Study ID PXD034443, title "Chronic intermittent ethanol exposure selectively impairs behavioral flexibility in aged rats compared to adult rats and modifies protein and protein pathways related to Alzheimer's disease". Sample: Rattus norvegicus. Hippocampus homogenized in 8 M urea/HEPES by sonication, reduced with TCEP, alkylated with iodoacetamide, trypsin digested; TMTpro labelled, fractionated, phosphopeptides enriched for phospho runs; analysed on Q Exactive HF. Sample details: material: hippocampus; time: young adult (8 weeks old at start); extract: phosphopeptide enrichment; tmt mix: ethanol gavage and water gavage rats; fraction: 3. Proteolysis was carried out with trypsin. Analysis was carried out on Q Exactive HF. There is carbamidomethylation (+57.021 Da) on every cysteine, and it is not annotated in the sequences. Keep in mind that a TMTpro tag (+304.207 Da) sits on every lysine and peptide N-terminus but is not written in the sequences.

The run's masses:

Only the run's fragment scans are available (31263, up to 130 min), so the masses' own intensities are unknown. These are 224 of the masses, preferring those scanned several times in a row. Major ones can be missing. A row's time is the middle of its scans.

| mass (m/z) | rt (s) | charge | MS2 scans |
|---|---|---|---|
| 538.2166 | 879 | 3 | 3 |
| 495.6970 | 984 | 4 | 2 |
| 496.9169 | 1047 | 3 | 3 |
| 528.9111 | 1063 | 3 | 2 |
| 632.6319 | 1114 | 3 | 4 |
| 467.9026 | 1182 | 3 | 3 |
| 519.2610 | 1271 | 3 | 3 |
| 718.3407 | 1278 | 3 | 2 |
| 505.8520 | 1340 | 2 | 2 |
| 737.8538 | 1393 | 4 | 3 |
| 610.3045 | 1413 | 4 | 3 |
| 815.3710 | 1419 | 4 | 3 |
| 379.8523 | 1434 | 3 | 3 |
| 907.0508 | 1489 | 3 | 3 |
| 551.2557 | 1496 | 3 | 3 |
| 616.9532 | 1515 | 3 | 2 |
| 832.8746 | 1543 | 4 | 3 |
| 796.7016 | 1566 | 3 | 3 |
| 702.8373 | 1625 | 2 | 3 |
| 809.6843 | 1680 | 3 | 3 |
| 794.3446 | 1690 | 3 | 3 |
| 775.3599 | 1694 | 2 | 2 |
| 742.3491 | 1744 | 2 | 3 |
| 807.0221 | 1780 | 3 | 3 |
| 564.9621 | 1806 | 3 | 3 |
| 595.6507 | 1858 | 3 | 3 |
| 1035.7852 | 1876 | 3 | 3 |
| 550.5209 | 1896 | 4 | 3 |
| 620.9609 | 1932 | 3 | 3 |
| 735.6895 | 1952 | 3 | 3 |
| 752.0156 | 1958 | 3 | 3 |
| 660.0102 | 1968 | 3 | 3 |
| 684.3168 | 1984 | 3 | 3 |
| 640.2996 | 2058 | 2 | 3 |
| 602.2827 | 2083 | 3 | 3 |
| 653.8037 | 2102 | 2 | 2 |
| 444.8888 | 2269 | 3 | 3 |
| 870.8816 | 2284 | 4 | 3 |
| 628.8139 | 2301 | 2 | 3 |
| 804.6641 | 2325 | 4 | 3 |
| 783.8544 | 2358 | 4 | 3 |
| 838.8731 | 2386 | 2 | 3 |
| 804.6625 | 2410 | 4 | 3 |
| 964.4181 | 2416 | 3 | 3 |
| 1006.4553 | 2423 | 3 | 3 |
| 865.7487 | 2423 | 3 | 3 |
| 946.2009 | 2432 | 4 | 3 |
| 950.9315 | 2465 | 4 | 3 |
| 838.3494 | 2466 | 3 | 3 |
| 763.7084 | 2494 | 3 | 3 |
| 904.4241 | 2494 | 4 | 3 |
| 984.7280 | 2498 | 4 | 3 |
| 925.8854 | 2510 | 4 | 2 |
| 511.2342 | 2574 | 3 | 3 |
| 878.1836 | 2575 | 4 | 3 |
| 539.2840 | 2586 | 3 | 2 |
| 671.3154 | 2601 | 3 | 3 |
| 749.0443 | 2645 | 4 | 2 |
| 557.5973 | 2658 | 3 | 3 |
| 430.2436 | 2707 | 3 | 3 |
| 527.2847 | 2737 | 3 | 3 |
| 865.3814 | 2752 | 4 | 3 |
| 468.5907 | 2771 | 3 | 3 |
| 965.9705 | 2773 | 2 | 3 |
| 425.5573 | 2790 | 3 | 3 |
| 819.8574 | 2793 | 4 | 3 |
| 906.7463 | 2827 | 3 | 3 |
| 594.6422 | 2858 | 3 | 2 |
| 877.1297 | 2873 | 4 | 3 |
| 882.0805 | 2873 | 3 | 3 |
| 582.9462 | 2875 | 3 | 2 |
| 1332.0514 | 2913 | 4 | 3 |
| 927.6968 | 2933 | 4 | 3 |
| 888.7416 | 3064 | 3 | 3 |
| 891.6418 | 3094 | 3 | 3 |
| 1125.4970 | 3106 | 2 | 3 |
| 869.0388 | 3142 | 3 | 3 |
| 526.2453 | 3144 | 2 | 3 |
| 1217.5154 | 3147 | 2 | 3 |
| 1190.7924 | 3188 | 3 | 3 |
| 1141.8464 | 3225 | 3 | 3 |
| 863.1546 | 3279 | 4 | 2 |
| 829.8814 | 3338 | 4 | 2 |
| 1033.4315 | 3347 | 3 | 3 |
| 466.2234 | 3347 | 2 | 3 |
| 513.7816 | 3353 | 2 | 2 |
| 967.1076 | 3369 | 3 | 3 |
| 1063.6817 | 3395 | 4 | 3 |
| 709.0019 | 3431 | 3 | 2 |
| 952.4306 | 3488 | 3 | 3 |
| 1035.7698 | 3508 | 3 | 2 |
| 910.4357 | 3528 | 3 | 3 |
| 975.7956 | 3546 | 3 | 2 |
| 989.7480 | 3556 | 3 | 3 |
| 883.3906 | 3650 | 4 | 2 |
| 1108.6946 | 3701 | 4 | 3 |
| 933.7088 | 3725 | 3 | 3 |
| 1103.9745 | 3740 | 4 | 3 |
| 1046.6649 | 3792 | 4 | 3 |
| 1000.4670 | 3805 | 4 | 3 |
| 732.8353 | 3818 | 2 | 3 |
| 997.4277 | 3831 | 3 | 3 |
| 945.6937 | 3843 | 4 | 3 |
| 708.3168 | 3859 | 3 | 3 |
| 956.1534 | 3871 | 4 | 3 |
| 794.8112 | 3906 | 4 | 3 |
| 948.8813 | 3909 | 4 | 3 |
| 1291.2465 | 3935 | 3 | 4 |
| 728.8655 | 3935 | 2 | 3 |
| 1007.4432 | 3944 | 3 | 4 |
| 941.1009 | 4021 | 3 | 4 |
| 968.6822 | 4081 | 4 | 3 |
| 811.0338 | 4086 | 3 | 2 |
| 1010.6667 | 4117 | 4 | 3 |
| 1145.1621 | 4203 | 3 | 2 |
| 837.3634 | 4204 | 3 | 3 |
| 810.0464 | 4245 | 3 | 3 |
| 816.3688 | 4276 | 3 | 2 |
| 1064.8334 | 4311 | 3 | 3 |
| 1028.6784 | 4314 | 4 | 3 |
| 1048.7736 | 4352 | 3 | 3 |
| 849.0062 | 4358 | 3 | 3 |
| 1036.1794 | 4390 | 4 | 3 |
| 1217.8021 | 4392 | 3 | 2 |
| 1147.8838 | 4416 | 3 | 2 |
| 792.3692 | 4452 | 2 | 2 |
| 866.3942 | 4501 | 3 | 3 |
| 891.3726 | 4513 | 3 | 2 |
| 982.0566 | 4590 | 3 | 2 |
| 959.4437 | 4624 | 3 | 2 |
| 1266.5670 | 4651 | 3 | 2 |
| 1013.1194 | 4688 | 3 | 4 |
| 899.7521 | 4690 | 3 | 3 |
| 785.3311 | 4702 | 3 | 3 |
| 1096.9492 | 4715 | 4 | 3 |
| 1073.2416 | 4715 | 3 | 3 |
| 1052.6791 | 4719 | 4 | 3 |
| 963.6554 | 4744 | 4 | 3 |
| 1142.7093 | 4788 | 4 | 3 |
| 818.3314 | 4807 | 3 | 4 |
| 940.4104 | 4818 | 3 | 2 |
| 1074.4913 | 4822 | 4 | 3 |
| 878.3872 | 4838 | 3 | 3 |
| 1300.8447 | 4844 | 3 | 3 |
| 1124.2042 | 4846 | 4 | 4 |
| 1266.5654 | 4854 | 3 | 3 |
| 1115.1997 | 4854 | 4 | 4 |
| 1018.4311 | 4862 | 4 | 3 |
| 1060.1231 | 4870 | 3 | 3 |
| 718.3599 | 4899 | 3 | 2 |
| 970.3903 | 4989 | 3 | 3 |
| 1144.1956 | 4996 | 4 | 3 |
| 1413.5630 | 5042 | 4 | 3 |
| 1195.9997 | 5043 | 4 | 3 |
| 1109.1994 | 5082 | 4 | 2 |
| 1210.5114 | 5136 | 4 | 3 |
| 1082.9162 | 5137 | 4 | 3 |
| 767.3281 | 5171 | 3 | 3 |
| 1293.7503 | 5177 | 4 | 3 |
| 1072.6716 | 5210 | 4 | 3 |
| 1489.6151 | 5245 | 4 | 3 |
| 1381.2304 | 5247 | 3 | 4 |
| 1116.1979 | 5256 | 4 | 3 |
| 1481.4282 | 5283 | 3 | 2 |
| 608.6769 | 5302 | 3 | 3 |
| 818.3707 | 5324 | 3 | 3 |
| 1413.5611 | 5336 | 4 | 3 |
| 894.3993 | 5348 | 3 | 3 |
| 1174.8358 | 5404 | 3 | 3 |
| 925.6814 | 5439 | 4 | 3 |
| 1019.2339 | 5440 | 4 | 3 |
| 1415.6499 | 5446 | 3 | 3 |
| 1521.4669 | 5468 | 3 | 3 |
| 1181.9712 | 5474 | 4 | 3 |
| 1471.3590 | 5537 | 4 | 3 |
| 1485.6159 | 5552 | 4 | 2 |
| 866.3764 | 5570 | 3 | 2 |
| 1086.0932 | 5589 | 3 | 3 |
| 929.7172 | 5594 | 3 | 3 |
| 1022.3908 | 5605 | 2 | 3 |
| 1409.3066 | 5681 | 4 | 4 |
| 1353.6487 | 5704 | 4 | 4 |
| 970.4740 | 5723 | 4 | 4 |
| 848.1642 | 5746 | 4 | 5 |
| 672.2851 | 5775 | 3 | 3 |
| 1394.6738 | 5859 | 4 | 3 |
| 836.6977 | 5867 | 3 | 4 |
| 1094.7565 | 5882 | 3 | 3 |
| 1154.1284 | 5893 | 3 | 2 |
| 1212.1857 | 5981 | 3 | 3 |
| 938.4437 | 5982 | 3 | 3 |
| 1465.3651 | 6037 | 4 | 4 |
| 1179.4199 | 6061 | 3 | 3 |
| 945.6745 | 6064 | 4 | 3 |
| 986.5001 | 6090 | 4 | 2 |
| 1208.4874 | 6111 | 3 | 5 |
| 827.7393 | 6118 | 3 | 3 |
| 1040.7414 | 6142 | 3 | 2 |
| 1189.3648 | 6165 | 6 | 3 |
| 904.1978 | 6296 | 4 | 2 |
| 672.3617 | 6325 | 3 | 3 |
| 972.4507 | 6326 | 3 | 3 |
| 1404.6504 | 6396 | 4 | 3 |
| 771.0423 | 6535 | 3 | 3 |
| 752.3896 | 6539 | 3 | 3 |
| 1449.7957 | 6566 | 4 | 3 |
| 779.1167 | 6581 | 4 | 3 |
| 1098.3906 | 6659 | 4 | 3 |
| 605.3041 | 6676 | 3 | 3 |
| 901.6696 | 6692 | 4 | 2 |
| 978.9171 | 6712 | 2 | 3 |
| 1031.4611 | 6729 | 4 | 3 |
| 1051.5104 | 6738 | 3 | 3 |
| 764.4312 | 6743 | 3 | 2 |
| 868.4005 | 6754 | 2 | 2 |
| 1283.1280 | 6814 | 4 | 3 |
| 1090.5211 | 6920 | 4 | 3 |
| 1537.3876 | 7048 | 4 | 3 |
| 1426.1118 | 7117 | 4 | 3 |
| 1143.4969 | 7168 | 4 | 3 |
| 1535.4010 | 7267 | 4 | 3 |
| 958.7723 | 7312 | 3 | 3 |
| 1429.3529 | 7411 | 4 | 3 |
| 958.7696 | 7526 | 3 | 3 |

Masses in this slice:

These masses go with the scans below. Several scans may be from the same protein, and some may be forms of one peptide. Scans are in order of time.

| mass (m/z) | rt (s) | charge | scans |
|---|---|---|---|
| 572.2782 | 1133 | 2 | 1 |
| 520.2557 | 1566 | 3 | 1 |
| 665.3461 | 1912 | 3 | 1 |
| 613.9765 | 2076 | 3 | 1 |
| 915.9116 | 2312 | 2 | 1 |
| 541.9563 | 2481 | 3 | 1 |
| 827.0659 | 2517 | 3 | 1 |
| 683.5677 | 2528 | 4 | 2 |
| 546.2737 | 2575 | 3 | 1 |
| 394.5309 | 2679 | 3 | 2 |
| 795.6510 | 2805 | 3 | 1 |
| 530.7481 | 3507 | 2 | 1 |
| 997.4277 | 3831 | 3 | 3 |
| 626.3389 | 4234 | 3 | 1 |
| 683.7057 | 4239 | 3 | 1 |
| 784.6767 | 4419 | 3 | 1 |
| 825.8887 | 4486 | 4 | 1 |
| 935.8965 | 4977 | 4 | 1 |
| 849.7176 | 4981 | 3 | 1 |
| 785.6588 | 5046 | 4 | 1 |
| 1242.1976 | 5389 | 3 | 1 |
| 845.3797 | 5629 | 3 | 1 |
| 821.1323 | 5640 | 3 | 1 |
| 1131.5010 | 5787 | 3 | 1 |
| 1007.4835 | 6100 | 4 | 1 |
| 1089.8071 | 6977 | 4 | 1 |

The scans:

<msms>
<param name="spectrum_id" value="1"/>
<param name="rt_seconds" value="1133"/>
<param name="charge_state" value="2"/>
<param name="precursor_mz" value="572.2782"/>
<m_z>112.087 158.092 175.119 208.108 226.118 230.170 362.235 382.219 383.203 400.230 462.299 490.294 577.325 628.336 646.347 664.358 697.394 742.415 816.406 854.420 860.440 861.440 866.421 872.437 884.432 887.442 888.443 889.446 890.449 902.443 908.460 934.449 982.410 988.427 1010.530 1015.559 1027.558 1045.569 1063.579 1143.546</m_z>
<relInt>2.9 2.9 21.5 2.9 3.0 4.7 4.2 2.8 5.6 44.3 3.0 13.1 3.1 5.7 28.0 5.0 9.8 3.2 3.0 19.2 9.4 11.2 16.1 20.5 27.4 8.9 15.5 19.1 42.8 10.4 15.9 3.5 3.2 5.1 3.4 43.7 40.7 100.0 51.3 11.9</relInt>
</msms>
Peptide: GQSS(ph)PQR (0.99)
Fragment assignments:
  112.09 immonium R-NH3
  158.09 y_1-NH3
  175.12 y_1
  362.24 b_1
  382.22 y_3-H2O
  383.20 y_3-NH3
  400.23 y_3
  462.30 a_2
  490.29 b_2
  577.33 b_3
  646.35 b_4-H3PO4
  1143.55 prec

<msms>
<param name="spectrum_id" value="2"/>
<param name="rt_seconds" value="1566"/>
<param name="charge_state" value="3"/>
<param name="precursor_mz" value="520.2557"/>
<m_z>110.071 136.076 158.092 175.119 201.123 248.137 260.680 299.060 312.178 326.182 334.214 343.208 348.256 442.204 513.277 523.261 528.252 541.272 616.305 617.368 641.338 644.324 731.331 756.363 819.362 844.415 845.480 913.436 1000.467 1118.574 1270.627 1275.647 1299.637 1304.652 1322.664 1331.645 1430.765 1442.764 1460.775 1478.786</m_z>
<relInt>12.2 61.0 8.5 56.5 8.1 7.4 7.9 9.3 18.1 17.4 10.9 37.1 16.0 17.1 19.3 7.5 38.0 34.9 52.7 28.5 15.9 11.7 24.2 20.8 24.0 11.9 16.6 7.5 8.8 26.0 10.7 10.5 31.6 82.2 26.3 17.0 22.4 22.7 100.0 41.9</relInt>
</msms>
Peptide: RSS(ph)IDGSEPAR (0.75); alternatively RS(ph)SIDGSEPAR (0.20)
The site of the modification is ambiguous.
Fragment assignments, taking the likeliest candidate:
  158.09 y_1-NH3
  175.12 y_1
  326.18 y_3-NH3
  343.21 y_3
  541.27 y_5-H2O
  616.31 y_6
  617.37 b_3-H3PO4
  731.33 y_7
  844.42 y_8
  845.48 b_5-H3PO4
  913.44 y_9-H3PO4
  1118.57 b_8-H3PO4

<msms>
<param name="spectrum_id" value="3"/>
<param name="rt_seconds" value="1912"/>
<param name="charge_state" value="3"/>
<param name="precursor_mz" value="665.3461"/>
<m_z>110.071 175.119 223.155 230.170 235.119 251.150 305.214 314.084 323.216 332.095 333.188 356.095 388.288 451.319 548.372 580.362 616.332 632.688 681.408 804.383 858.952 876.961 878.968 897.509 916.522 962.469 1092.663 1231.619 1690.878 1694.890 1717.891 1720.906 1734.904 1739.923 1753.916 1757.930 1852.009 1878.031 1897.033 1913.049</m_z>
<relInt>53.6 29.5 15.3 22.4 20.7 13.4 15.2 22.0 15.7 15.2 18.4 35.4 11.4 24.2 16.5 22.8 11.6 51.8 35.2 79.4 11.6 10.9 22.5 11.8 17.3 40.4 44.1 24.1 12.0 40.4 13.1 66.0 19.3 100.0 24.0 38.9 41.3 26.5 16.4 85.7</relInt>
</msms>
Peptide: ANKTS(ph)PTSGEGTR (0.50)
Fragment assignments:
  175.12 y_1
  305.21 tag ion
  333.19 y_3
  632.69 prec-H3PO4^3+
  804.38 y_8
  1092.66 b_5-H3PO4

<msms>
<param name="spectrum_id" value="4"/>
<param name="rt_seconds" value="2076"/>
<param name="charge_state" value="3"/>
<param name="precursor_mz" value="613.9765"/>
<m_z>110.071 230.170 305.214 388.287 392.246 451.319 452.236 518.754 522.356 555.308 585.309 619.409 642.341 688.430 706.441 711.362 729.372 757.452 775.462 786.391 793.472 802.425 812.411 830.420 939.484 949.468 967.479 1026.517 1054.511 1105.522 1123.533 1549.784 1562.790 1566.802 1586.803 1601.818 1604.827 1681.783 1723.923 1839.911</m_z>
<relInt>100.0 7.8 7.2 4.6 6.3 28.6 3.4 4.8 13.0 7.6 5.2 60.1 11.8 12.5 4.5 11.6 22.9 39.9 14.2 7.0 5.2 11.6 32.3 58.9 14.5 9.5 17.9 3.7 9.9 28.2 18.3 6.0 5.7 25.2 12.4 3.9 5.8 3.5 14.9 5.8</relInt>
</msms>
Peptide: SYSSTHSS(ph)PAK (0.75); alternatively SYSSTHS(ph)SPAK (0.20)
The site of the modification is ambiguous.
Fragment assignments, taking the likeliest candidate:
  110.07 immonium H
  305.21 tag ion
  392.25 b_1
  451.32 y_1
  518.75 b_7-H2O^2+
  522.36 y_2
  555.31 b_2
  619.41 y_3
  642.34 b_3
  688.43 y_4-H3PO4
  711.36 b_4-H2O
  729.37 b_4
  775.46 y_5-H3PO4
  802.43 a_5
  812.41 b_5-H2O
  830.42 b_5
  939.48 a_6
  949.47 b_6-H2O
  967.48 b_6
  1026.52 a_7
  1054.51 b_7
  1123.53 b_8-H3PO4
  1839.91 prec

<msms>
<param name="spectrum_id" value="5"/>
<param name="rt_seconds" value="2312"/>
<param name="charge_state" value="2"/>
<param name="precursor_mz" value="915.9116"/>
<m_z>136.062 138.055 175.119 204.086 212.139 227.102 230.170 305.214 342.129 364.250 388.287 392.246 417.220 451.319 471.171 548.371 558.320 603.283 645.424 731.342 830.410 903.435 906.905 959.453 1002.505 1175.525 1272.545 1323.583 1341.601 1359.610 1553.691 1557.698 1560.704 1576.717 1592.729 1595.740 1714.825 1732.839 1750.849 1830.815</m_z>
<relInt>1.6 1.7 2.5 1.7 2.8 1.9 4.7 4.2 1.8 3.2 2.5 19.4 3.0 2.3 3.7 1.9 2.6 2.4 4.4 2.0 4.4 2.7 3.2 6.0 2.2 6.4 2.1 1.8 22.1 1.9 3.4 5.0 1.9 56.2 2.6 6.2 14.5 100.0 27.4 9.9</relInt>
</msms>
Peptide: SPS(ph)SEEVQGENAGR (0.90); alternatively S(ph)PSSEEVQGENAGR (0.10)
The site of the modification is ambiguous.
Fragment assignments, taking the likeliest candidate:
  175.12 y_1
  305.21 tag ion
  364.25 a_1
  392.25 b_1
  417.22 y_4
  558.32 b_3-H3PO4
  603.28 y_6
  731.34 y_7
  830.41 y_8
  903.44 b_6-H3PO4
  906.91 prec-H2O^2+
  959.45 y_9
  1002.51 b_7-H3PO4
  1175.53 y_11
  1341.60 y_13-H3PO4
  1830.82 prec

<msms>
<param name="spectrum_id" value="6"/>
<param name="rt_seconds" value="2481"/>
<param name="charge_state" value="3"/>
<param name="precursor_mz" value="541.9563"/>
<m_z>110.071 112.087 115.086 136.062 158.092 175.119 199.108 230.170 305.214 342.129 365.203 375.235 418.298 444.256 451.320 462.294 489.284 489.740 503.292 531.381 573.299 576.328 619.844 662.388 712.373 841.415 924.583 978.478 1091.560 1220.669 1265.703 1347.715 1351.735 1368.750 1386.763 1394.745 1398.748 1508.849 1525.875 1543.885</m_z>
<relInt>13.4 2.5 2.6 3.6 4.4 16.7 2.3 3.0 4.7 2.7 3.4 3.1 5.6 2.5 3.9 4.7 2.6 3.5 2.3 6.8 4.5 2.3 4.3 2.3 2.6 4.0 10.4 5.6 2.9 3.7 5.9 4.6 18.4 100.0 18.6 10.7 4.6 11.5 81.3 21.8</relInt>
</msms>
Peptide: LIHERES(ph)SIR (0.98)
Fragment assignments:
  110.07 immonium H
  112.09 immonium R-NH3
  158.09 y_1-NH3
  175.12 y_1
  305.21 tag ion
  365.20 y_6-H3PO4^2+
  375.24 y_3
  418.30 b_1
  444.26 y_4-H3PO4
  531.38 b_2
  573.30 y_5-H3PO4
  576.33 b_7-H3PO4^2+
  619.84 b_8-H3PO4^2+

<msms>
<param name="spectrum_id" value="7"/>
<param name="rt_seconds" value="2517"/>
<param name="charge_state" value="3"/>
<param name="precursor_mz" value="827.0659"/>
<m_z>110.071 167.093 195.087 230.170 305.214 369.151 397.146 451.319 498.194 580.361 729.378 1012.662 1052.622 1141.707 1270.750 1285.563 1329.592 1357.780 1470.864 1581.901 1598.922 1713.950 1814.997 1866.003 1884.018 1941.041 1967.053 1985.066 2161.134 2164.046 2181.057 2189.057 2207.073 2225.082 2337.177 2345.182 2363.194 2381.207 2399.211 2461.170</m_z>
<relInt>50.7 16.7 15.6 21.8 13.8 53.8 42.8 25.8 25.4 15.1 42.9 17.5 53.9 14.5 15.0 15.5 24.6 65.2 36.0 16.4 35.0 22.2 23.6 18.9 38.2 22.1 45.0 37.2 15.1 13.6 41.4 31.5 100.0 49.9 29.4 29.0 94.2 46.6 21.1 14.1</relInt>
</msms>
Peptide: KEADPGETS(ph)SEAPSETR (0.20); alternatively KEADPGET(ph)SSEAPSETR (0.10); alternatively KEADPGETSS(ph)EAPSETR (0.10); alternatively KEADPGETSSEAPS(ph)ETR (0.10)
The site of the modification is ambiguous.
Fragment assignments, taking the likeliest candidate:
  305.21 tag ion
  1052.62 b_4
  1329.59 y_13-H3PO4
  2207.07 b_16-H3PO4

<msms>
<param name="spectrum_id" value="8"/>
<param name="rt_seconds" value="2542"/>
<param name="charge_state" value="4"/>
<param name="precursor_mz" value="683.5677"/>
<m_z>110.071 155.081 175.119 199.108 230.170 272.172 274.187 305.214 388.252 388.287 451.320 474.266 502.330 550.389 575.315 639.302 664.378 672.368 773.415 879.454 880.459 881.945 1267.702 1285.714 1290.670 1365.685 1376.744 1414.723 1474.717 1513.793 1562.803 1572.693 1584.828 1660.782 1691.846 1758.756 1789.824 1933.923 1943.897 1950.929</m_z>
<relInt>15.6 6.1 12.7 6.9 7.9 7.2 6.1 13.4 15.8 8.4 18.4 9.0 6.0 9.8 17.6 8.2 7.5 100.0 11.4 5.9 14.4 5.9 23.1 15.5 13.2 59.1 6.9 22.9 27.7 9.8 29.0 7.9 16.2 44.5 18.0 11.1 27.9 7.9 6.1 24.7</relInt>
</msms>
Peptide: KRDS(ph)DS(ph)DADEATPTTTPR (0.99)
Fragment assignments:
  175.12 y_1
  199.11 int TP
  272.17 y_2
  305.21 tag ion
  474.27 y_4
  575.32 y_5
  672.37 y_6
  773.42 y_7
  1290.67 b_5
  1474.72 b_7-H3PO4
  1572.69 b_7
  1660.78 b_9-H3PO4
  1758.76 b_9
  1789.82 b_10-H3PO4

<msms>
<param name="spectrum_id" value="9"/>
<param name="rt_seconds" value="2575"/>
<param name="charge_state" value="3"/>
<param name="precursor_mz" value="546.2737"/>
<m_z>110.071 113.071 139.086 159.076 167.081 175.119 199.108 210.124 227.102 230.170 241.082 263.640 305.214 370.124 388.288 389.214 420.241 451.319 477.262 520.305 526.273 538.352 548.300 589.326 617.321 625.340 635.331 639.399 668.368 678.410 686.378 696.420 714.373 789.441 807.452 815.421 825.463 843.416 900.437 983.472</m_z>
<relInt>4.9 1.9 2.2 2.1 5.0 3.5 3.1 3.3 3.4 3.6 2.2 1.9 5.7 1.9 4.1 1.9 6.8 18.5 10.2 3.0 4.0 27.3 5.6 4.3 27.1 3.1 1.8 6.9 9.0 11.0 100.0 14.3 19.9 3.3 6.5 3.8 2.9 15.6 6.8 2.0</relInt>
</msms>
Peptide: DGAS(ph)PEGTSK (0.99)
Fragment assignments:
  159.08 int GT
  199.11 int PE-CO
  227.10 int PE
  305.21 tag ion
  420.24 b_1
  451.32 y_1
  477.26 b_2
  520.31 a_3
  538.35 y_2
  548.30 b_3
  617.32 b_4-H3PO4
  639.40 y_3
  678.41 y_4-H2O
  696.42 y_4
  714.37 b_5-H3PO4
  807.45 y_5-H2O
  825.46 y_5
  843.42 b_6-H3PO4
  900.44 b_7-H3PO4

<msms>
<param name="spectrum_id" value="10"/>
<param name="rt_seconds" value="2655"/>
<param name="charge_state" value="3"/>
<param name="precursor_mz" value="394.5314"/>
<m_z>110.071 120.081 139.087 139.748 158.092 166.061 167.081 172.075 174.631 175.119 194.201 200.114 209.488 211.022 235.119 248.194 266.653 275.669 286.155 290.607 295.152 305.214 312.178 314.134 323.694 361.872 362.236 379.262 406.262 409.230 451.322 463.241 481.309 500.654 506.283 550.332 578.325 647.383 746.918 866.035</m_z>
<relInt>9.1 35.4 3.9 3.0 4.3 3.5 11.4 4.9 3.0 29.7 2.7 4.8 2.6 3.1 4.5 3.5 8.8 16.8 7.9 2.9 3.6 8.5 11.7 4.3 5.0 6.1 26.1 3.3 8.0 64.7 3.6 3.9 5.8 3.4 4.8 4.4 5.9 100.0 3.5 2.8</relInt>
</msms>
Peptide: GFS(ph)PPHR (0.99)
Fragment assignments:
  110.07 immonium H
  120.08 immonium F
  158.09 y_1-NH3
  175.12 y_1
  235.12 int PH
  295.15 y_2-NH3
  305.21 tag ion
  312.18 y_2
  361.87 prec-H3PO4^3+
  362.24 b_1
  409.23 y_3
  481.31 a_2
  506.28 y_4
  578.33 b_3-H3PO4

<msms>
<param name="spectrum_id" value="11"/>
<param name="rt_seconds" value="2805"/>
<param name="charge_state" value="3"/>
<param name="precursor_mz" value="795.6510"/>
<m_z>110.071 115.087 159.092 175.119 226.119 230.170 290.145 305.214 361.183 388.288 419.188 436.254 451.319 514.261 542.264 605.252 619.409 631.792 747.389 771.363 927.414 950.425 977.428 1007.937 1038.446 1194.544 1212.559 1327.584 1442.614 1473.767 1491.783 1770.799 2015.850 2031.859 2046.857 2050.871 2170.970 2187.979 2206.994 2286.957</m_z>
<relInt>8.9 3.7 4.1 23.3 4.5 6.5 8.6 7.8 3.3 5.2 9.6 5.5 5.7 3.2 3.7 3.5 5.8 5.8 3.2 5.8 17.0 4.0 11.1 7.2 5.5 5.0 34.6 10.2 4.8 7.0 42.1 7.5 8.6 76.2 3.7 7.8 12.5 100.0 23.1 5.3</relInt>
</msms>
Peptide: MQNS(ph)DDERPQVS(ph)DEDR (0.99)
Fragment assignments:
  175.12 y_1
  290.15 y_2
  305.21 tag ion
  419.19 y_3
  436.25 b_1
  542.26 y_9-H3PO4^2+
  631.79 b_8-H3PO4^2+
  747.39 b_4-H3PO4
  927.41 y_8-H3PO4
  977.43 b_6-H3PO4
  1212.56 y_10-H3PO4
  1327.58 y_11-H3PO4
  1442.61 y_12-H3PO4

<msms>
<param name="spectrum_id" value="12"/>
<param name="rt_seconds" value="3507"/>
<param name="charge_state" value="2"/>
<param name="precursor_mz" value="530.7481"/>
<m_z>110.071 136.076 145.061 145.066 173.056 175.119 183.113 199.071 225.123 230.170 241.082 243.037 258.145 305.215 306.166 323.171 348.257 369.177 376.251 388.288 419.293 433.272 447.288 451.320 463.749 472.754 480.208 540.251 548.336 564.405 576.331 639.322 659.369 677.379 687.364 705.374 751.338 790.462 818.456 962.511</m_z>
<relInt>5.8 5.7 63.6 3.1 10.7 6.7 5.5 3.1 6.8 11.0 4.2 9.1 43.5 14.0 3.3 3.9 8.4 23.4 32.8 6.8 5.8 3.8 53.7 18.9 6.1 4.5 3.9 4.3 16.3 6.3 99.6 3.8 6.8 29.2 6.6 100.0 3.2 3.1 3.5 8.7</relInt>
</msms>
Peptide: AAEELS(ph)G (0.95)
Fragment assignments:
  145.06 y_2-H3PO4
  243.04 y_2
  258.15 y_3-H3PO4
  305.22 tag ion
  348.26 a_1
  376.25 b_1
  419.29 a_2
  447.29 b_2
  548.34 a_3
  576.33 b_3
  677.38 a_4
  687.36 b_4-H2O
  705.37 b_4
  790.46 a_5
  818.46 b_5

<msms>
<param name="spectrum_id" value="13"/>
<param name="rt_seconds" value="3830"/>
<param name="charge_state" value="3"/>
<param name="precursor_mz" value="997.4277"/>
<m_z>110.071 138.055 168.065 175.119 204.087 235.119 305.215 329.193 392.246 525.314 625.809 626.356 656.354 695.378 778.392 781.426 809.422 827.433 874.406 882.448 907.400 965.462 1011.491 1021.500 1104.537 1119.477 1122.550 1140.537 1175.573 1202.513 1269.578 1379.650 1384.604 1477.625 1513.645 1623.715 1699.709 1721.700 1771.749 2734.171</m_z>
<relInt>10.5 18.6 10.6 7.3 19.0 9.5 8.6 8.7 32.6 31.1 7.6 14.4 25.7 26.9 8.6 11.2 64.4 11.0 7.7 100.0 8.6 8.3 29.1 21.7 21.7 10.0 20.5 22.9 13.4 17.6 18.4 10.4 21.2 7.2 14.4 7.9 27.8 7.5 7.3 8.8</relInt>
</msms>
Peptide: SPHS(ph)NPDTAGEEDEEEPEMPVGPR (0.98)
Fragment assignments:
  110.07 immonium H
  175.12 y_1
  235.12 int PH
  305.22 tag ion
  329.19 y_3
  392.25 b_1
  525.31 y_5
  625.81 b_10-H3PO4^2+
  626.36 b_3
  656.35 y_6
  695.38 b_4-H3PO4
  809.42 b_5-H3PO4
  882.45 y_8
  907.40 b_5
  1011.49 y_9
  1021.50 b_7-H3PO4
  1119.48 b_7
  1122.55 b_8-H3PO4
  1140.54 y_10
  1202.51 b_8-H2O
  1269.58 y_11
  1379.65 b_11-H3PO4
  1384.60 y_12
  1477.63 b_11
  1513.65 y_13
  1623.72 b_13-H3PO4
  1699.71 y_15
  1721.70 b_13

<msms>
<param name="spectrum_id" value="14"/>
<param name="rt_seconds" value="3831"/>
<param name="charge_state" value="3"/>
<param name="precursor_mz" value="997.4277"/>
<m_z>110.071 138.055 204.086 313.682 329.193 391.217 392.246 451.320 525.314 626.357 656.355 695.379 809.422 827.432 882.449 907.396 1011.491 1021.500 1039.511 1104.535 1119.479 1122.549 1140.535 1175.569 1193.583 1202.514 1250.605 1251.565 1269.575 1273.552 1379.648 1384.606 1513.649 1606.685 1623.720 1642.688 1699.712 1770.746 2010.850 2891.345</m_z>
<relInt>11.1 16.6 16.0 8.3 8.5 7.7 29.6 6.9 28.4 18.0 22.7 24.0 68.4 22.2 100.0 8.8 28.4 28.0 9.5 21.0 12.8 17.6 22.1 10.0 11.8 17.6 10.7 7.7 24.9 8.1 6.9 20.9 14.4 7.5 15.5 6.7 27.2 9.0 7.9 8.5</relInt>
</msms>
The same precursor as scan 13 and at about the same time. The peaks in common include that scan's y_6, y_8, y_9, y_10, y_11, y_12, y_13 and y_15.
Peptide: SPHS(ph)NPDTAGEEDEEEPEMPVGPR (0.70); alternatively SPHSNPDT(ph)AGEEDEEEPEMPVGPR (0.30)
The site of the modification is ambiguous.
Fragment assignments, taking the likeliest candidate:
  110.07 immonium H
  313.68 b_3^2+
  329.19 y_3
  392.25 b_1
  525.31 y_5
  626.36 b_3
  656.36 y_6
  695.38 b_4-H3PO4
  809.42 b_5-H3PO4
  882.45 y_8
  907.40 b_5
  1011.49 y_9
  1021.50 b_7-H3PO4
  1119.48 b_7
  1122.55 b_8-H3PO4
  1140.54 y_10
  1193.58 b_9-H3PO4
  1202.51 b_8-H2O
  1250.61 b_10-H3PO4
  1251.57 y_11-H2O
  1269.58 y_11
  1273.55 b_9-H2O
  1379.65 b_11-H3PO4
  1384.61 y_12
  1513.65 y_13
  1623.72 b_13-H3PO4
  1642.69 y_14
  1699.71 y_15
  1770.75 y_16
  2010.85 b_16-H3PO4

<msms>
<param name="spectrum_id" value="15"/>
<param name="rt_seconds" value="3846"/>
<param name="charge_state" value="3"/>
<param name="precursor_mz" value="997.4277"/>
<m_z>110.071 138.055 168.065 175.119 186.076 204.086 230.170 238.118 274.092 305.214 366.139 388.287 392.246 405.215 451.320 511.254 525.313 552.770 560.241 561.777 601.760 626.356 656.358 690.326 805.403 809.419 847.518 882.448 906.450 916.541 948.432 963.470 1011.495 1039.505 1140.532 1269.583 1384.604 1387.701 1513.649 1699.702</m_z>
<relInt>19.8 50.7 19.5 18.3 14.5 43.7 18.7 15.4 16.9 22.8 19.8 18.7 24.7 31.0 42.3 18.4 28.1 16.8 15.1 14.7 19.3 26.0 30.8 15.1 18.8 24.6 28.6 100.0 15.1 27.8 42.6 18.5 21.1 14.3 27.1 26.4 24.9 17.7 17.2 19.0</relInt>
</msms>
The same precursor as scan 13 and at about the same time. Recurring here: that scan's y_6, y_8, y_9, y_10, y_11, y_12, y_13 and y_15.
Peptide: SPHS(ph)NPDTAGEEDEEEPEMPVGPR (0.99)
Fragment assignments:
  110.07 immonium H
  175.12 y_1
  305.21 tag ion
  392.25 b_1
  405.22 b_5-H3PO4^2+
  511.25 b_7-H3PO4^2+
  525.31 y_5
  560.24 b_7^2+
  561.78 b_8-H3PO4^2+
  601.76 b_8-H2O^2+
  626.36 b_3
  656.36 y_6
  690.33 b_11-H3PO4^2+
  809.42 b_5-H3PO4
  882.45 y_8
  1011.50 y_9
  1140.53 y_10
  1269.58 y_11
  1384.60 y_12
  1513.65 y_13
  1699.70 y_15

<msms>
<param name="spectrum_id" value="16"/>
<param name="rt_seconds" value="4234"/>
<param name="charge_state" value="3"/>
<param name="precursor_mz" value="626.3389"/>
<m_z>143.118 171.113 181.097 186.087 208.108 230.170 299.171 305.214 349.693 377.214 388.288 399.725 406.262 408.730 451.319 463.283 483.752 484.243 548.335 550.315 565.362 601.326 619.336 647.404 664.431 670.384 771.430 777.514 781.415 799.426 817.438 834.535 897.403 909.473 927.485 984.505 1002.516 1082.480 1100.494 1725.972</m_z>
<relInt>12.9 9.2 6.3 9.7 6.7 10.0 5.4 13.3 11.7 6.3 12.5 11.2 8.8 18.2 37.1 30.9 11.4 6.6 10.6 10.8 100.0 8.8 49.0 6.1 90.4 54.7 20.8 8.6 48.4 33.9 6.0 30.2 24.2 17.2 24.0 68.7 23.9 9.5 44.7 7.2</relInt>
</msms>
Peptide: TGSS(ph)PTQGIVNK (0.98)
Fragment assignments:
  143.12 int GI-CO
  171.11 int GI
  186.09 int QG
  299.17 int QGI
  305.21 tag ion
  406.26 b_1
  451.32 y_1
  463.28 b_2
  548.34 y_2-NH3
  550.32 b_3
  565.36 y_2
  619.34 b_4-H3PO4
  647.40 y_3-NH3
  664.43 y_3
  777.51 y_4
  817.44 b_6-H3PO4
  834.54 y_5
  897.40 b_6-H2O
  1002.52 b_8-H3PO4
  1082.48 b_8-H2O
  1100.49 b_8

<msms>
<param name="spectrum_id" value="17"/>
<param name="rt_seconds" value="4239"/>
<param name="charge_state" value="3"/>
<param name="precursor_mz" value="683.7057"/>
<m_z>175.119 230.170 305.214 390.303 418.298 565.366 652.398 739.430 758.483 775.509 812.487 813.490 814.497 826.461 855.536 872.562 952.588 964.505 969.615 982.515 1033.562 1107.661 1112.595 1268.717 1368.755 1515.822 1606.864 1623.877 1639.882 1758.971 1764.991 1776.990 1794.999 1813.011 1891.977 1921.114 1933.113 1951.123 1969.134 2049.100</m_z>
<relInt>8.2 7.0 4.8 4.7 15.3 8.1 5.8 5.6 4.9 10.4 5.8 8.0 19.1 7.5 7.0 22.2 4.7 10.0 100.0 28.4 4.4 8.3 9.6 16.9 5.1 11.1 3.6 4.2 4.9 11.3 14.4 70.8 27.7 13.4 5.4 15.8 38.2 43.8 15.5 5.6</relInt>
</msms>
Peptide: LFSSSSS(ph)PPPAKR (0.85); alternatively LFSSSS(ph)SPPPAKR (0.10)
The site of the modification is ambiguous.
Fragment assignments, taking the likeliest candidate:
  175.12 y_1
  305.21 tag ion
  390.30 a_1
  418.30 b_1
  565.37 b_2
  652.40 b_3
  739.43 b_4
  758.48 y_4-NH3
  775.51 y_4
  826.46 b_5
  855.54 y_5-NH3
  872.56 y_5
  952.59 y_6-NH3
  969.62 y_6
  982.52 b_7-H3PO4
  2049.10 prec

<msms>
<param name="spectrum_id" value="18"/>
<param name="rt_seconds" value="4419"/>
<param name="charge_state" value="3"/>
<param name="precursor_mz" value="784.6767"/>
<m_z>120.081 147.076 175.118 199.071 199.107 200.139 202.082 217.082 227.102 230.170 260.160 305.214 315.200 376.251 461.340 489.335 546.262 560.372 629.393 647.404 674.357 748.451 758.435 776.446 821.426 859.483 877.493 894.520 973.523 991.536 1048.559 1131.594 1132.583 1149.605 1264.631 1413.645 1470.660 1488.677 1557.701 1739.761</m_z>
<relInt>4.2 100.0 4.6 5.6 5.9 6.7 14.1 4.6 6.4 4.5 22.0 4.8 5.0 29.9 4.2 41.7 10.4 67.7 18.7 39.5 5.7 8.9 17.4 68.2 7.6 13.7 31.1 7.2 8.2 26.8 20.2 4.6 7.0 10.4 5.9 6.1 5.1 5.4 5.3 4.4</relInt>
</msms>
Peptide: ALASETNGTDS(ph)N(deam)GSNSSNIQ (0.60); alternatively ALASETNGTDS(ph)NGSN(deam)SSNIQ (0.15); alternatively ALASETNGTDS(ph)NGSNSSN(deam)IQ (0.10)
Fragment assignments, taking the likeliest candidate:
  147.08 y_1
  199.07 int SE-H2O
  202.08 int SN
  217.08 int SE
  260.16 y_2
  305.21 tag ion
  376.25 b_1
  461.34 a_2
  489.34 b_2
  560.37 b_3
  629.39 b_4-H2O
  647.40 b_4
  748.45 a_5
  758.44 b_5-H2O
  776.45 b_5
  859.48 b_6-H2O
  877.49 b_6
  973.52 b_7-H2O
  991.54 b_7
  1048.56 b_8
  1131.59 b_9-H2O
  1132.58 b_9-NH3
  1149.61 b_9
  1264.63 b_10

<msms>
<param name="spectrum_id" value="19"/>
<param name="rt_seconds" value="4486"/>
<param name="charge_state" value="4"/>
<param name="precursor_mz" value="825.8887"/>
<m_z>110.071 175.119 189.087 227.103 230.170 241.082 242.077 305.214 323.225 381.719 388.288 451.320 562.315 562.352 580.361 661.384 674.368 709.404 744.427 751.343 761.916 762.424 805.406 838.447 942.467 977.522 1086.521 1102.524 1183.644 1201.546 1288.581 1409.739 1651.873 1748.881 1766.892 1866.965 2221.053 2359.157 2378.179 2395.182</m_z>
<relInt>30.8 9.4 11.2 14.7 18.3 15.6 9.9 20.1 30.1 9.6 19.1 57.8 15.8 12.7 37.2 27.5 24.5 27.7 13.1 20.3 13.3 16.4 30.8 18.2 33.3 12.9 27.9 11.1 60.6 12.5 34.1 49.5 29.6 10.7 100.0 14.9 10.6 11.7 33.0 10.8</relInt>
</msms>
Peptide: ESDDKPEIEDVGS(ph)DEEEEEK (0.99)
Fragment assignments:
  227.10 int PE
  305.21 tag ion
  451.32 y_1
  562.35 y_2-H2O
  580.36 y_2
  709.40 y_3
  751.34 b_4
  761.92 b_8^2+
  762.42 b_8^2+ M+1
  838.45 y_4
  1183.64 b_5
  1409.74 b_7
  1651.87 b_9
  1748.88 b_10-H2O
  1766.89 b_10

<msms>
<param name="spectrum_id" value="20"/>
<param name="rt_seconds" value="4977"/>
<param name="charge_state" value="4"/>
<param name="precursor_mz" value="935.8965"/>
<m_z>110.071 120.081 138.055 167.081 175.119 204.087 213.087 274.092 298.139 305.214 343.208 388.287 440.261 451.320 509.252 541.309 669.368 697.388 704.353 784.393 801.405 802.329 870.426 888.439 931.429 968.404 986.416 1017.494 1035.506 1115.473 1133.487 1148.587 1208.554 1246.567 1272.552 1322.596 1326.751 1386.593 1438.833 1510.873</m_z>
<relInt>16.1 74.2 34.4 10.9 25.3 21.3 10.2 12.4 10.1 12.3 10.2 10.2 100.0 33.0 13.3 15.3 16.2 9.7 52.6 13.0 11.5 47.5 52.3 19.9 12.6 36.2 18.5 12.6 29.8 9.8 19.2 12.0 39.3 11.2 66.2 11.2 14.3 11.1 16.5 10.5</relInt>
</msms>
Peptide: SQS(ph)DPSFLSDSSATSTDAGENPDEM(ox)DQTPPAR (0.50); alternatively S(ph)QSDPSFLSDSSATSTDAGENPDEM(ox)DQTPPAR (0.40)
The site of the modification is ambiguous.
Fragment assignments, taking the likeliest candidate:
  120.08 immonium F
  175.12 y_1
  213.09 int DP
  305.21 tag ion
  343.21 y_3
  440.26 y_4
  541.31 y_5
  669.37 y_6
  704.35 b_4-H3PO4
  784.39 y_7
  801.41 b_5-H3PO4
  802.33 b_4
  888.44 b_6-H3PO4
  931.43 y_8
  968.40 b_6-H2O
  986.42 b_6
  1035.51 b_7-H3PO4
  1115.47 b_7-H2O
  1133.49 b_7
  1148.59 b_8-H3PO4
  1208.55 y_11-CH4SO
  1246.57 b_8
  1272.55 y_11
  1322.60 y_12-CH4SO
  1386.59 y_12

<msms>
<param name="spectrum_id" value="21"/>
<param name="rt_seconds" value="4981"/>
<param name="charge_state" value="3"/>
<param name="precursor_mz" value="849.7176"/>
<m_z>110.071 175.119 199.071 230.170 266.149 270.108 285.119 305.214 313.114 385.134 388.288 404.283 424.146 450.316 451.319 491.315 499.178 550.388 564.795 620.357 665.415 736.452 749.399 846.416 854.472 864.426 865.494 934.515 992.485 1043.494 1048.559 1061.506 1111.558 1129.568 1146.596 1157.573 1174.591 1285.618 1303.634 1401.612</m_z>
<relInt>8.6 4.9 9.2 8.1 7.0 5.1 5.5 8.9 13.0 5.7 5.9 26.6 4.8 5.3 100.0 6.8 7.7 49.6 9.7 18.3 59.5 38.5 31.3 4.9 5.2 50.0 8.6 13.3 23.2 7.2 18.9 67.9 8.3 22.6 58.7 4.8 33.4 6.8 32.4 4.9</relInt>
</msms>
Peptide: VSEEDQS(ph)LENS(ph)EADVK (0.99)
Fragment assignments:
  305.21 tag ion
  404.28 b_1
  451.32 y_1
  491.32 b_2
  550.39 y_2
  620.36 b_3
  665.42 y_3
  736.45 y_4
  749.40 b_4
  846.42 b_5-H2O
  864.43 b_5
  865.49 y_5
  934.52 y_6-H3PO4
  992.49 b_6
  1048.56 y_7-H3PO4
  1061.51 b_7-H3PO4
  1174.59 b_8-H3PO4
  1303.63 b_9-H3PO4
  1401.61 b_9

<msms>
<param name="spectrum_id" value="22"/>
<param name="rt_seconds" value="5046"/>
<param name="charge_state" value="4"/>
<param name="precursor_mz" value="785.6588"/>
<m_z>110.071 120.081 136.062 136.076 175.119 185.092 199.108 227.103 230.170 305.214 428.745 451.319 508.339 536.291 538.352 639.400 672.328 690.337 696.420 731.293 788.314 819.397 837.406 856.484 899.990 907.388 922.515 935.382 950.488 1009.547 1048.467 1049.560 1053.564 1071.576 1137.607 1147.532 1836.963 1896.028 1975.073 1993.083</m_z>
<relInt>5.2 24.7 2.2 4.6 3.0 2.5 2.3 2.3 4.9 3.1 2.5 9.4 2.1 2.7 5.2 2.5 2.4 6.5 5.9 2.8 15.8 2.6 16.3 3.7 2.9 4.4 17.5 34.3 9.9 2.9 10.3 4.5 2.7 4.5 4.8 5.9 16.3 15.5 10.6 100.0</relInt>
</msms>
Against scan 9, this peptide measures about 1502.81 Da heavier. Recurring here: that scan's y_1, y_2, y_3 and y_4.
Peptide: GS(ph)SDGFIVPPNKDGASPEGTSK (0.50); alternatively GSS(ph)DGFIVPPNKDGASPEGTSK (0.45)
The site of the modification is ambiguous.
Fragment assignments, taking the likeliest candidate:
  120.08 immonium F
  185.09 int SP
  199.11 int PE-CO
  227.10 int PE
  305.21 tag ion
  451.32 y_1
  538.35 y_2
  639.40 y_3
  690.34 b_5-H3PO4
  696.42 y_4
  731.29 b_4
  788.31 b_5
  837.41 b_6-H3PO4
  856.48 int PPNKD
  899.99 y_12^2+
  907.39 a_6
  922.52 y_6
  935.38 b_6
  950.49 b_7-H3PO4
  1009.55 y_7
  1048.47 b_7
  1049.56 b_8-H3PO4
  1137.61 y_9
  1147.53 b_8
  1896.03 y_13
  1975.07 y_14-H2O
  1993.08 y_14

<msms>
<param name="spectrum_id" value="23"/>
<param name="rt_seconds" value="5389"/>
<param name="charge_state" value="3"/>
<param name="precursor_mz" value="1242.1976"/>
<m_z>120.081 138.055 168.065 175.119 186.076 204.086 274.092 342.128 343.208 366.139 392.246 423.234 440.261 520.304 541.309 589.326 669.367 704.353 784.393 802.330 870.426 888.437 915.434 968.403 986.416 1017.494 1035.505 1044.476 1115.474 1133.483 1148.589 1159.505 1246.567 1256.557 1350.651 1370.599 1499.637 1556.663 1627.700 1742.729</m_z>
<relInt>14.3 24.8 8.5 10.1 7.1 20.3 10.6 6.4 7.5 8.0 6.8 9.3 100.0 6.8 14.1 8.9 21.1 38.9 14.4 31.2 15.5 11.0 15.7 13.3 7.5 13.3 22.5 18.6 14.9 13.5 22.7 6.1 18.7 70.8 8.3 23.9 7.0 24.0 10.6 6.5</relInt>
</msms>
Peptide: SQS(ph)DPSFLSDSSATSTDAGENPDEMDQTPPAR (0.99)
Fragment assignments:
  120.08 immonium F
  175.12 y_1
  342.13 int PDE
  343.21 y_3
  392.25 b_1
  423.23 y_4-NH3
  440.26 y_4
  520.30 b_2
  541.31 y_5
  589.33 b_3-H3PO4
  669.37 y_6
  704.35 b_4-H3PO4
  784.39 y_7
  802.33 b_4
  888.44 b_6-H3PO4
  915.43 y_8
  968.40 b_6-H2O
  986.42 b_6
  1035.51 b_7-H3PO4
  1044.48 y_9
  1115.47 b_7-H2O
  1133.48 b_7
  1148.59 b_8-H3PO4
  1159.51 y_10
  1246.57 b_8
  1256.56 y_11
  1350.65 b_10-H3PO4
  1370.60 y_12
  1499.64 y_13
  1556.66 y_14
  1627.70 y_15
  1742.73 y_16

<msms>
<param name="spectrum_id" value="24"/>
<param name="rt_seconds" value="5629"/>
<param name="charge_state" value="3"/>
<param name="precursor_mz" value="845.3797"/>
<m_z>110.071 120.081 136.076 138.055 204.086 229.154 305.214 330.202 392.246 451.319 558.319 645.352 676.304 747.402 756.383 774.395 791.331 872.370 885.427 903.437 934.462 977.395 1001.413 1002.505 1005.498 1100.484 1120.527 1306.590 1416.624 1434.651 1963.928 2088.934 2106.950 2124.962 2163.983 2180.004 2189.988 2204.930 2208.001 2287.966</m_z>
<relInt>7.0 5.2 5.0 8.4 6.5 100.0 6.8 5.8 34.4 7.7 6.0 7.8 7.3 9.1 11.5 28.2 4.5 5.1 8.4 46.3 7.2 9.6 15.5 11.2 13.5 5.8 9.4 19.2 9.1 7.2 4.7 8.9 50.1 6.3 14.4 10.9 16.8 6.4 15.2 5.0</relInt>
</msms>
Against scan 5, this peptide measures about 703.31 Da heavier. The peaks in common include that scan's b_1. Moved by the same mass: scan 5's y_4 to 1120.53 (y_10 here), y_6 to 1306.59 (y_12 here), y_7 to 1434.65 (y_13 here).
Peptide: SPS(ph)SEEVQGEN(deam)AGREFDTPL (0.90)
Fragment assignments:
  120.08 immonium F
  229.15 y_2
  305.21 tag ion
  330.20 y_3
  392.25 b_1
  558.32 b_3-H3PO4
  645.35 b_4-H3PO4
  774.40 b_5-H3PO4
  872.37 b_5
  903.44 b_6-H3PO4
  934.46 y_8
  1001.41 b_6
  1002.51 b_7-H3PO4
  1005.50 y_9
  1100.48 b_7
  1120.53 y_10
  1306.59 y_12
  1434.65 y_13
  2106.95 b_17-H3PO4
  2204.93 b_17
  2208.00 b_18-H3PO4
  2287.97 b_18-H2O

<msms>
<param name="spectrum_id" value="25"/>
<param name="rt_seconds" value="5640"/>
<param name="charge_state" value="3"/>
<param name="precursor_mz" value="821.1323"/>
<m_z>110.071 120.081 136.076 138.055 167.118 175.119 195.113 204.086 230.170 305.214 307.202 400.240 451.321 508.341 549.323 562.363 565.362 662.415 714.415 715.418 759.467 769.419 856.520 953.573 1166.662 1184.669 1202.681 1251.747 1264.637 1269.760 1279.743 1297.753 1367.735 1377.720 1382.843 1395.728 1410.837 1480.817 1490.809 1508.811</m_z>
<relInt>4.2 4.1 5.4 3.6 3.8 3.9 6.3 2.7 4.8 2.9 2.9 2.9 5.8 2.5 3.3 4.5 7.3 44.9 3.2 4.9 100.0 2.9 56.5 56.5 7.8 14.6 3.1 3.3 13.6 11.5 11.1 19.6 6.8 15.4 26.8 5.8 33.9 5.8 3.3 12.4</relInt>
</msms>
Peptide: TRPAS(ph)AGGLSLLPPPPGGK (0.99)
Fragment assignments:
  167.12 int PP-CO
  195.11 int PP
  305.21 tag ion
  400.24 b_5-H3PO4^2+
  451.32 y_1
  508.34 y_2
  549.32 b_9-H3PO4^2+
  562.36 b_2
  565.36 y_3
  662.42 y_4
  759.47 y_5
  856.52 y_6
  953.57 y_7
  1184.67 b_10-H3PO4
  1264.64 b_10-H2O
  1297.75 b_11-H3PO4
  1367.74 a_11
  1377.72 b_11-H2O
  1395.73 b_11
  1410.84 b_12-H3PO4
  1480.82 a_12
  1490.81 b_12-H2O
  1508.81 b_12

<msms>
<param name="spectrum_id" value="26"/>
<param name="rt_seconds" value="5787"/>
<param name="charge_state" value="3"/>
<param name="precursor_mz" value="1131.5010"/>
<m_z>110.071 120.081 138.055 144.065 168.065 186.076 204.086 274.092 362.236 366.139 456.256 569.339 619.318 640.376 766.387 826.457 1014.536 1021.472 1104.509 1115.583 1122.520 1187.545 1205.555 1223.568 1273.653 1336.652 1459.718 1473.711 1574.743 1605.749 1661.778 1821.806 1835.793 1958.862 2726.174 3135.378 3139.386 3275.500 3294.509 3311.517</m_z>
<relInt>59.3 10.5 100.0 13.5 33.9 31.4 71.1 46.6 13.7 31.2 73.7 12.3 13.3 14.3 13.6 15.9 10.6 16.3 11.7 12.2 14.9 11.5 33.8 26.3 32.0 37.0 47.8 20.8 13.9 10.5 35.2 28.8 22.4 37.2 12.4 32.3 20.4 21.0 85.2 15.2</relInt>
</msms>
Peptide: GPCFAS(ph)DTTLHCSDGEGTTSTWAIPSPR (0.90); alternatively GPCFASDT(ph)TLHCSDGEGTTSTWAIPSPR (0.05)
The site of the modification is ambiguous.
Fragment assignments, taking the likeliest candidate:
  110.07 immonium H
  120.08 immonium F
  362.24 b_1
  456.26 y_4
  569.34 y_5
  619.32 b_3
  640.38 y_6
  766.39 b_4
  826.46 y_7
  1014.54 y_9
  1021.47 b_7-H3PO4
  1115.58 y_10
  1122.52 b_8-H3PO4
  1223.57 b_9-H3PO4
  1273.65 y_12
  1336.65 b_10-H3PO4
  1459.72 y_14
  1473.71 b_11-H3PO4
  1574.74 y_15
  1661.78 y_16
  1821.81 y_17
  1835.79 b_14-H3PO4
  1958.86 y_18
  2726.17 b_23-H3PO4

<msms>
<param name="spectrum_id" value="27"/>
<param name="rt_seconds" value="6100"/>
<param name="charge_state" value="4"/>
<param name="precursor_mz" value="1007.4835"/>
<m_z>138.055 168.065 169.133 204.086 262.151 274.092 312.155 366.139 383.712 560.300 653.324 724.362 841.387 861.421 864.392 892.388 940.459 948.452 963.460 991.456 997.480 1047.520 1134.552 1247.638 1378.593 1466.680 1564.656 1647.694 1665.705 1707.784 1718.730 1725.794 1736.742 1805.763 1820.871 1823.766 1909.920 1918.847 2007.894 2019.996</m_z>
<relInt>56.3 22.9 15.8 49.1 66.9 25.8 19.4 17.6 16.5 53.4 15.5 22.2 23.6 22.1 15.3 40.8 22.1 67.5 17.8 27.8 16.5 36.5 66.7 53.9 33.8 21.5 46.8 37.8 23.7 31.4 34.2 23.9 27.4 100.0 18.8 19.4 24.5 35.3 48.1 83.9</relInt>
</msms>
Peptide: ADS(ph)PHVSGNEADTASLAPVDSSSSLLSVSHALYDSR (0.90)
Fragment assignments:
  262.15 y_2
  312.16 int PVD
  560.30 b_3-H3PO4
  653.32 y_5
  724.36 y_6
  861.42 y_7
  864.39 a_5
  892.39 b_5
  948.45 y_8
  963.46 a_6
  991.46 b_6
  1047.52 y_9
  1134.55 y_10
  1247.64 y_11
  1378.59 b_10
  1466.68 b_12-H3PO4
  1564.66 b_12
  1647.69 b_13-H2O
  1665.71 b_13
  1718.73 b_14-H2O
  1725.79 b_15-H3PO4
  1736.74 b_14
  1805.76 b_15-H2O
  1823.77 b_15
  1909.92 b_17-H3PO4
  1918.85 b_16-H2O
  2007.89 b_17
  2020.00 y_19

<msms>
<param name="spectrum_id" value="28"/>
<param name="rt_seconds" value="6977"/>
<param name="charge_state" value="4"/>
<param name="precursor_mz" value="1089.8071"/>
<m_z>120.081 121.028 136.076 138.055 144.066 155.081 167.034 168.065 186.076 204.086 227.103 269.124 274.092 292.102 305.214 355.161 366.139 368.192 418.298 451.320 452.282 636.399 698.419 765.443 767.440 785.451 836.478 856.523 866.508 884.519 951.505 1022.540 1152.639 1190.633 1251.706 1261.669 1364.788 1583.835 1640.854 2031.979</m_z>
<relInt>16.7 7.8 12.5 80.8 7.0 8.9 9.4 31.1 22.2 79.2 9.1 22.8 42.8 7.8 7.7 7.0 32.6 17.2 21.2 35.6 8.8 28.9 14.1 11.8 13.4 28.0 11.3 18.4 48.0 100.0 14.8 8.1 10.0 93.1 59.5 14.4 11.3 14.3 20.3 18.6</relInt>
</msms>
Peptide: FFVSVPGNVLATLNGSVLDS(ph)PSEGPGPAAPAADAEGQK with an M+1 precursor (0.50); alternatively FFVSVPGNVLATLNGS(ph)VLDSPSEGPGPAAPAADAEGQK with an M+1 precursor (0.15); alternatively FFVSVPGNVLATLNGSVLDSPS(ph)EGPGPAAPAADAEGQK with an M+1 precursor (0.10); alternatively FFVSVPGNVLAT(ph)LNGSVLDSPSEGPGPAAPAADAEGQK with an M+1 precursor (0.10)
The site of the modification is ambiguous.
Fragment assignments, taking the likeliest candidate:
  120.08 immonium F
  155.08 int PG
  269.12 int PGN
  305.21 tag ion
  355.16 int PAAD
  368.19 int VPGN
  451.32 y_1
  452.28 b_1
  636.40 y_3
  698.42 b_3
  765.44 y_4
  767.44 b_4-H2O
  785.45 b_4
  836.48 y_5
  856.52 a_5
  866.51 b_5-H2O
  884.52 b_5
  951.51 y_6
  1022.54 y_7
  1152.64 b_8
  1190.63 y_9
  1251.71 b_9
  1261.67 y_10
  1364.79 b_10
  1583.84 y_14
  1640.85 y_15

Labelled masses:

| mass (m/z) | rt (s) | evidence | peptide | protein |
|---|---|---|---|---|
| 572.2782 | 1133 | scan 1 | GQSS(ph)PQR | Peak1 |
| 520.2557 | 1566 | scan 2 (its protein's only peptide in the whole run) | RSS(ph)IDGSEPAR (site uncertain) | Gpr153 (rests on one peptide) |
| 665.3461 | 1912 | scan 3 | ANKTS(ph)PTSGEGTR (uncertain) | Mapk8ip3, if the peptide is right |
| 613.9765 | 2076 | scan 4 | SYSSTHSS(ph)PAK (site uncertain) | Peak1 |
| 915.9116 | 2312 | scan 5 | SPS(ph)SEEVQGENAGR (site uncertain) | Plcb1 |
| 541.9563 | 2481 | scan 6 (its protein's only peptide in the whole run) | LIHERES(ph)SIR | Stx7 (rests on one peptide) |
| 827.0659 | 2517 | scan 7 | KEADPGETS(ph)SEAPSETR (only a guess) | Plcb1, if the peptide is right |
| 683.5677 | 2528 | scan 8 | KRDS(ph)DS(ph)DADEATPTTTPR | Dkc1 |
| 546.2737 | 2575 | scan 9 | DGAS(ph)PEGTSK | Adgrl3 |
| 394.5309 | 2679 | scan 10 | GFS(ph)PPHR | a variant or close relative of Ppp3ca |
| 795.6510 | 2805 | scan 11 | MQNS(ph)DDERPQVS(ph)DEDR | Leo1 |
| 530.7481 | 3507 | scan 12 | AAEELS(ph)G | Dkc1 |
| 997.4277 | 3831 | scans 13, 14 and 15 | SPHS(ph)NPDTAGEEDEEEPEMPVGPR | Cacna1c |
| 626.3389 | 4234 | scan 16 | TGSS(ph)PTQGIVNK | Mapk8ip3 |
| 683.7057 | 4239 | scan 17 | LFSSSSS(ph)PPPAKR (site uncertain) | Mapk8ip3 |
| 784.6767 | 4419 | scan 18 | ALASETNGTDS(ph)N(deam)GSNSSNIQ (uncertain) | Ppp3ca |
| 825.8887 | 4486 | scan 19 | ESDDKPEIEDVGS(ph)DEEEEEK | Hsp90aa1 |
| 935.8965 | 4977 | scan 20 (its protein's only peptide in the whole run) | SQS(ph)DPSFLSDSSATSTDAGENPDEM(ox)DQTPPAR (site uncertain) | Phactr3 (rests on one peptide) |
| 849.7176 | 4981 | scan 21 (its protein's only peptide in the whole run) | VSEEDQS(ph)LENS(ph)EADVK | Abca2 (rests on one peptide) |
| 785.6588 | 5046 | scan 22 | GS(ph)SDGFIVPPNKDGASPEGTSK (site uncertain) | Adgrl3 |
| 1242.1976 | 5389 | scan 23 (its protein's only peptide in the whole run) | SQS(ph)DPSFLSDSSATSTDAGENPDEMDQTPPAR | Phactr3 (rests on one peptide) |
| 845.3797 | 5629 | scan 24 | SPS(ph)SEEVQGEN(deam)AGREFDTPL | Plcb1 |
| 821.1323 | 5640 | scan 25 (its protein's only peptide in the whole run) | TRPAS(ph)AGGLSLLPPPPGGK | Necap2 (rests on one peptide) |
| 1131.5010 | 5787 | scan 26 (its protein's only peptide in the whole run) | GPCFAS(ph)DTTLHCSDGEGTTSTWAIPSPR (site uncertain) | Rgs3 (rests on one peptide) |
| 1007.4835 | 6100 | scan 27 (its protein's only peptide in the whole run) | ADS(ph)PHVSGNEADTASLAPVDSSSSLLSVSHALYDSR | Wdr24 (rests on one peptide) |
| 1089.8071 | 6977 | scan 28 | FFVSVPGNVLATLNGSVLDS(ph)PSEGPGPAAPAADAEGQK with an M+1 precursor (site uncertain) | Mapk8ip3 |

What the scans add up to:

- Scans 1 and 4: 2 peptides of Inactive tyrosine-protein kinase PEAK1 (Peak1, D4A563). These scans cover residues 712-729 of its 1733 residues.
- Scans 5 and 24: 2 peptides of 1-phosphatidylinositol 4,5-bisphosphate phosphodiesterase beta-1 (Plcb1, P10687). These scans cover residues 1197-1216 of its 1216 residues. Scan 7 may belong here too.
- Scans 8 and 12: 2 peptides of H/ACA ribonucleoprotein complex subunit DKC1 (Dkc1, P40615). These scans cover residues 449-466 and 503-509 of its 509 residues.
- Scans 9 and 22: 2 peptides of Adhesion G protein-coupled receptor L3 (Adgrl3, Q9Z173). These scans cover residues 1520-1541 of its 1550 residues.
- Scans 10 and 18: 2 peptides of Protein phosphatase 3 catalytic subunit alpha (Ppp3ca, P63329) or of its close relatives.
- Scans 16, 17 and 28: 3 peptides of C-Jun-amino-terminal kinase-interacting protein 3 (Mapk8ip3, E9PSK7). These scans cover residues 363-374, 565-577 and 1227-1264 of its 1322 residues. Scan 3 may belong here too.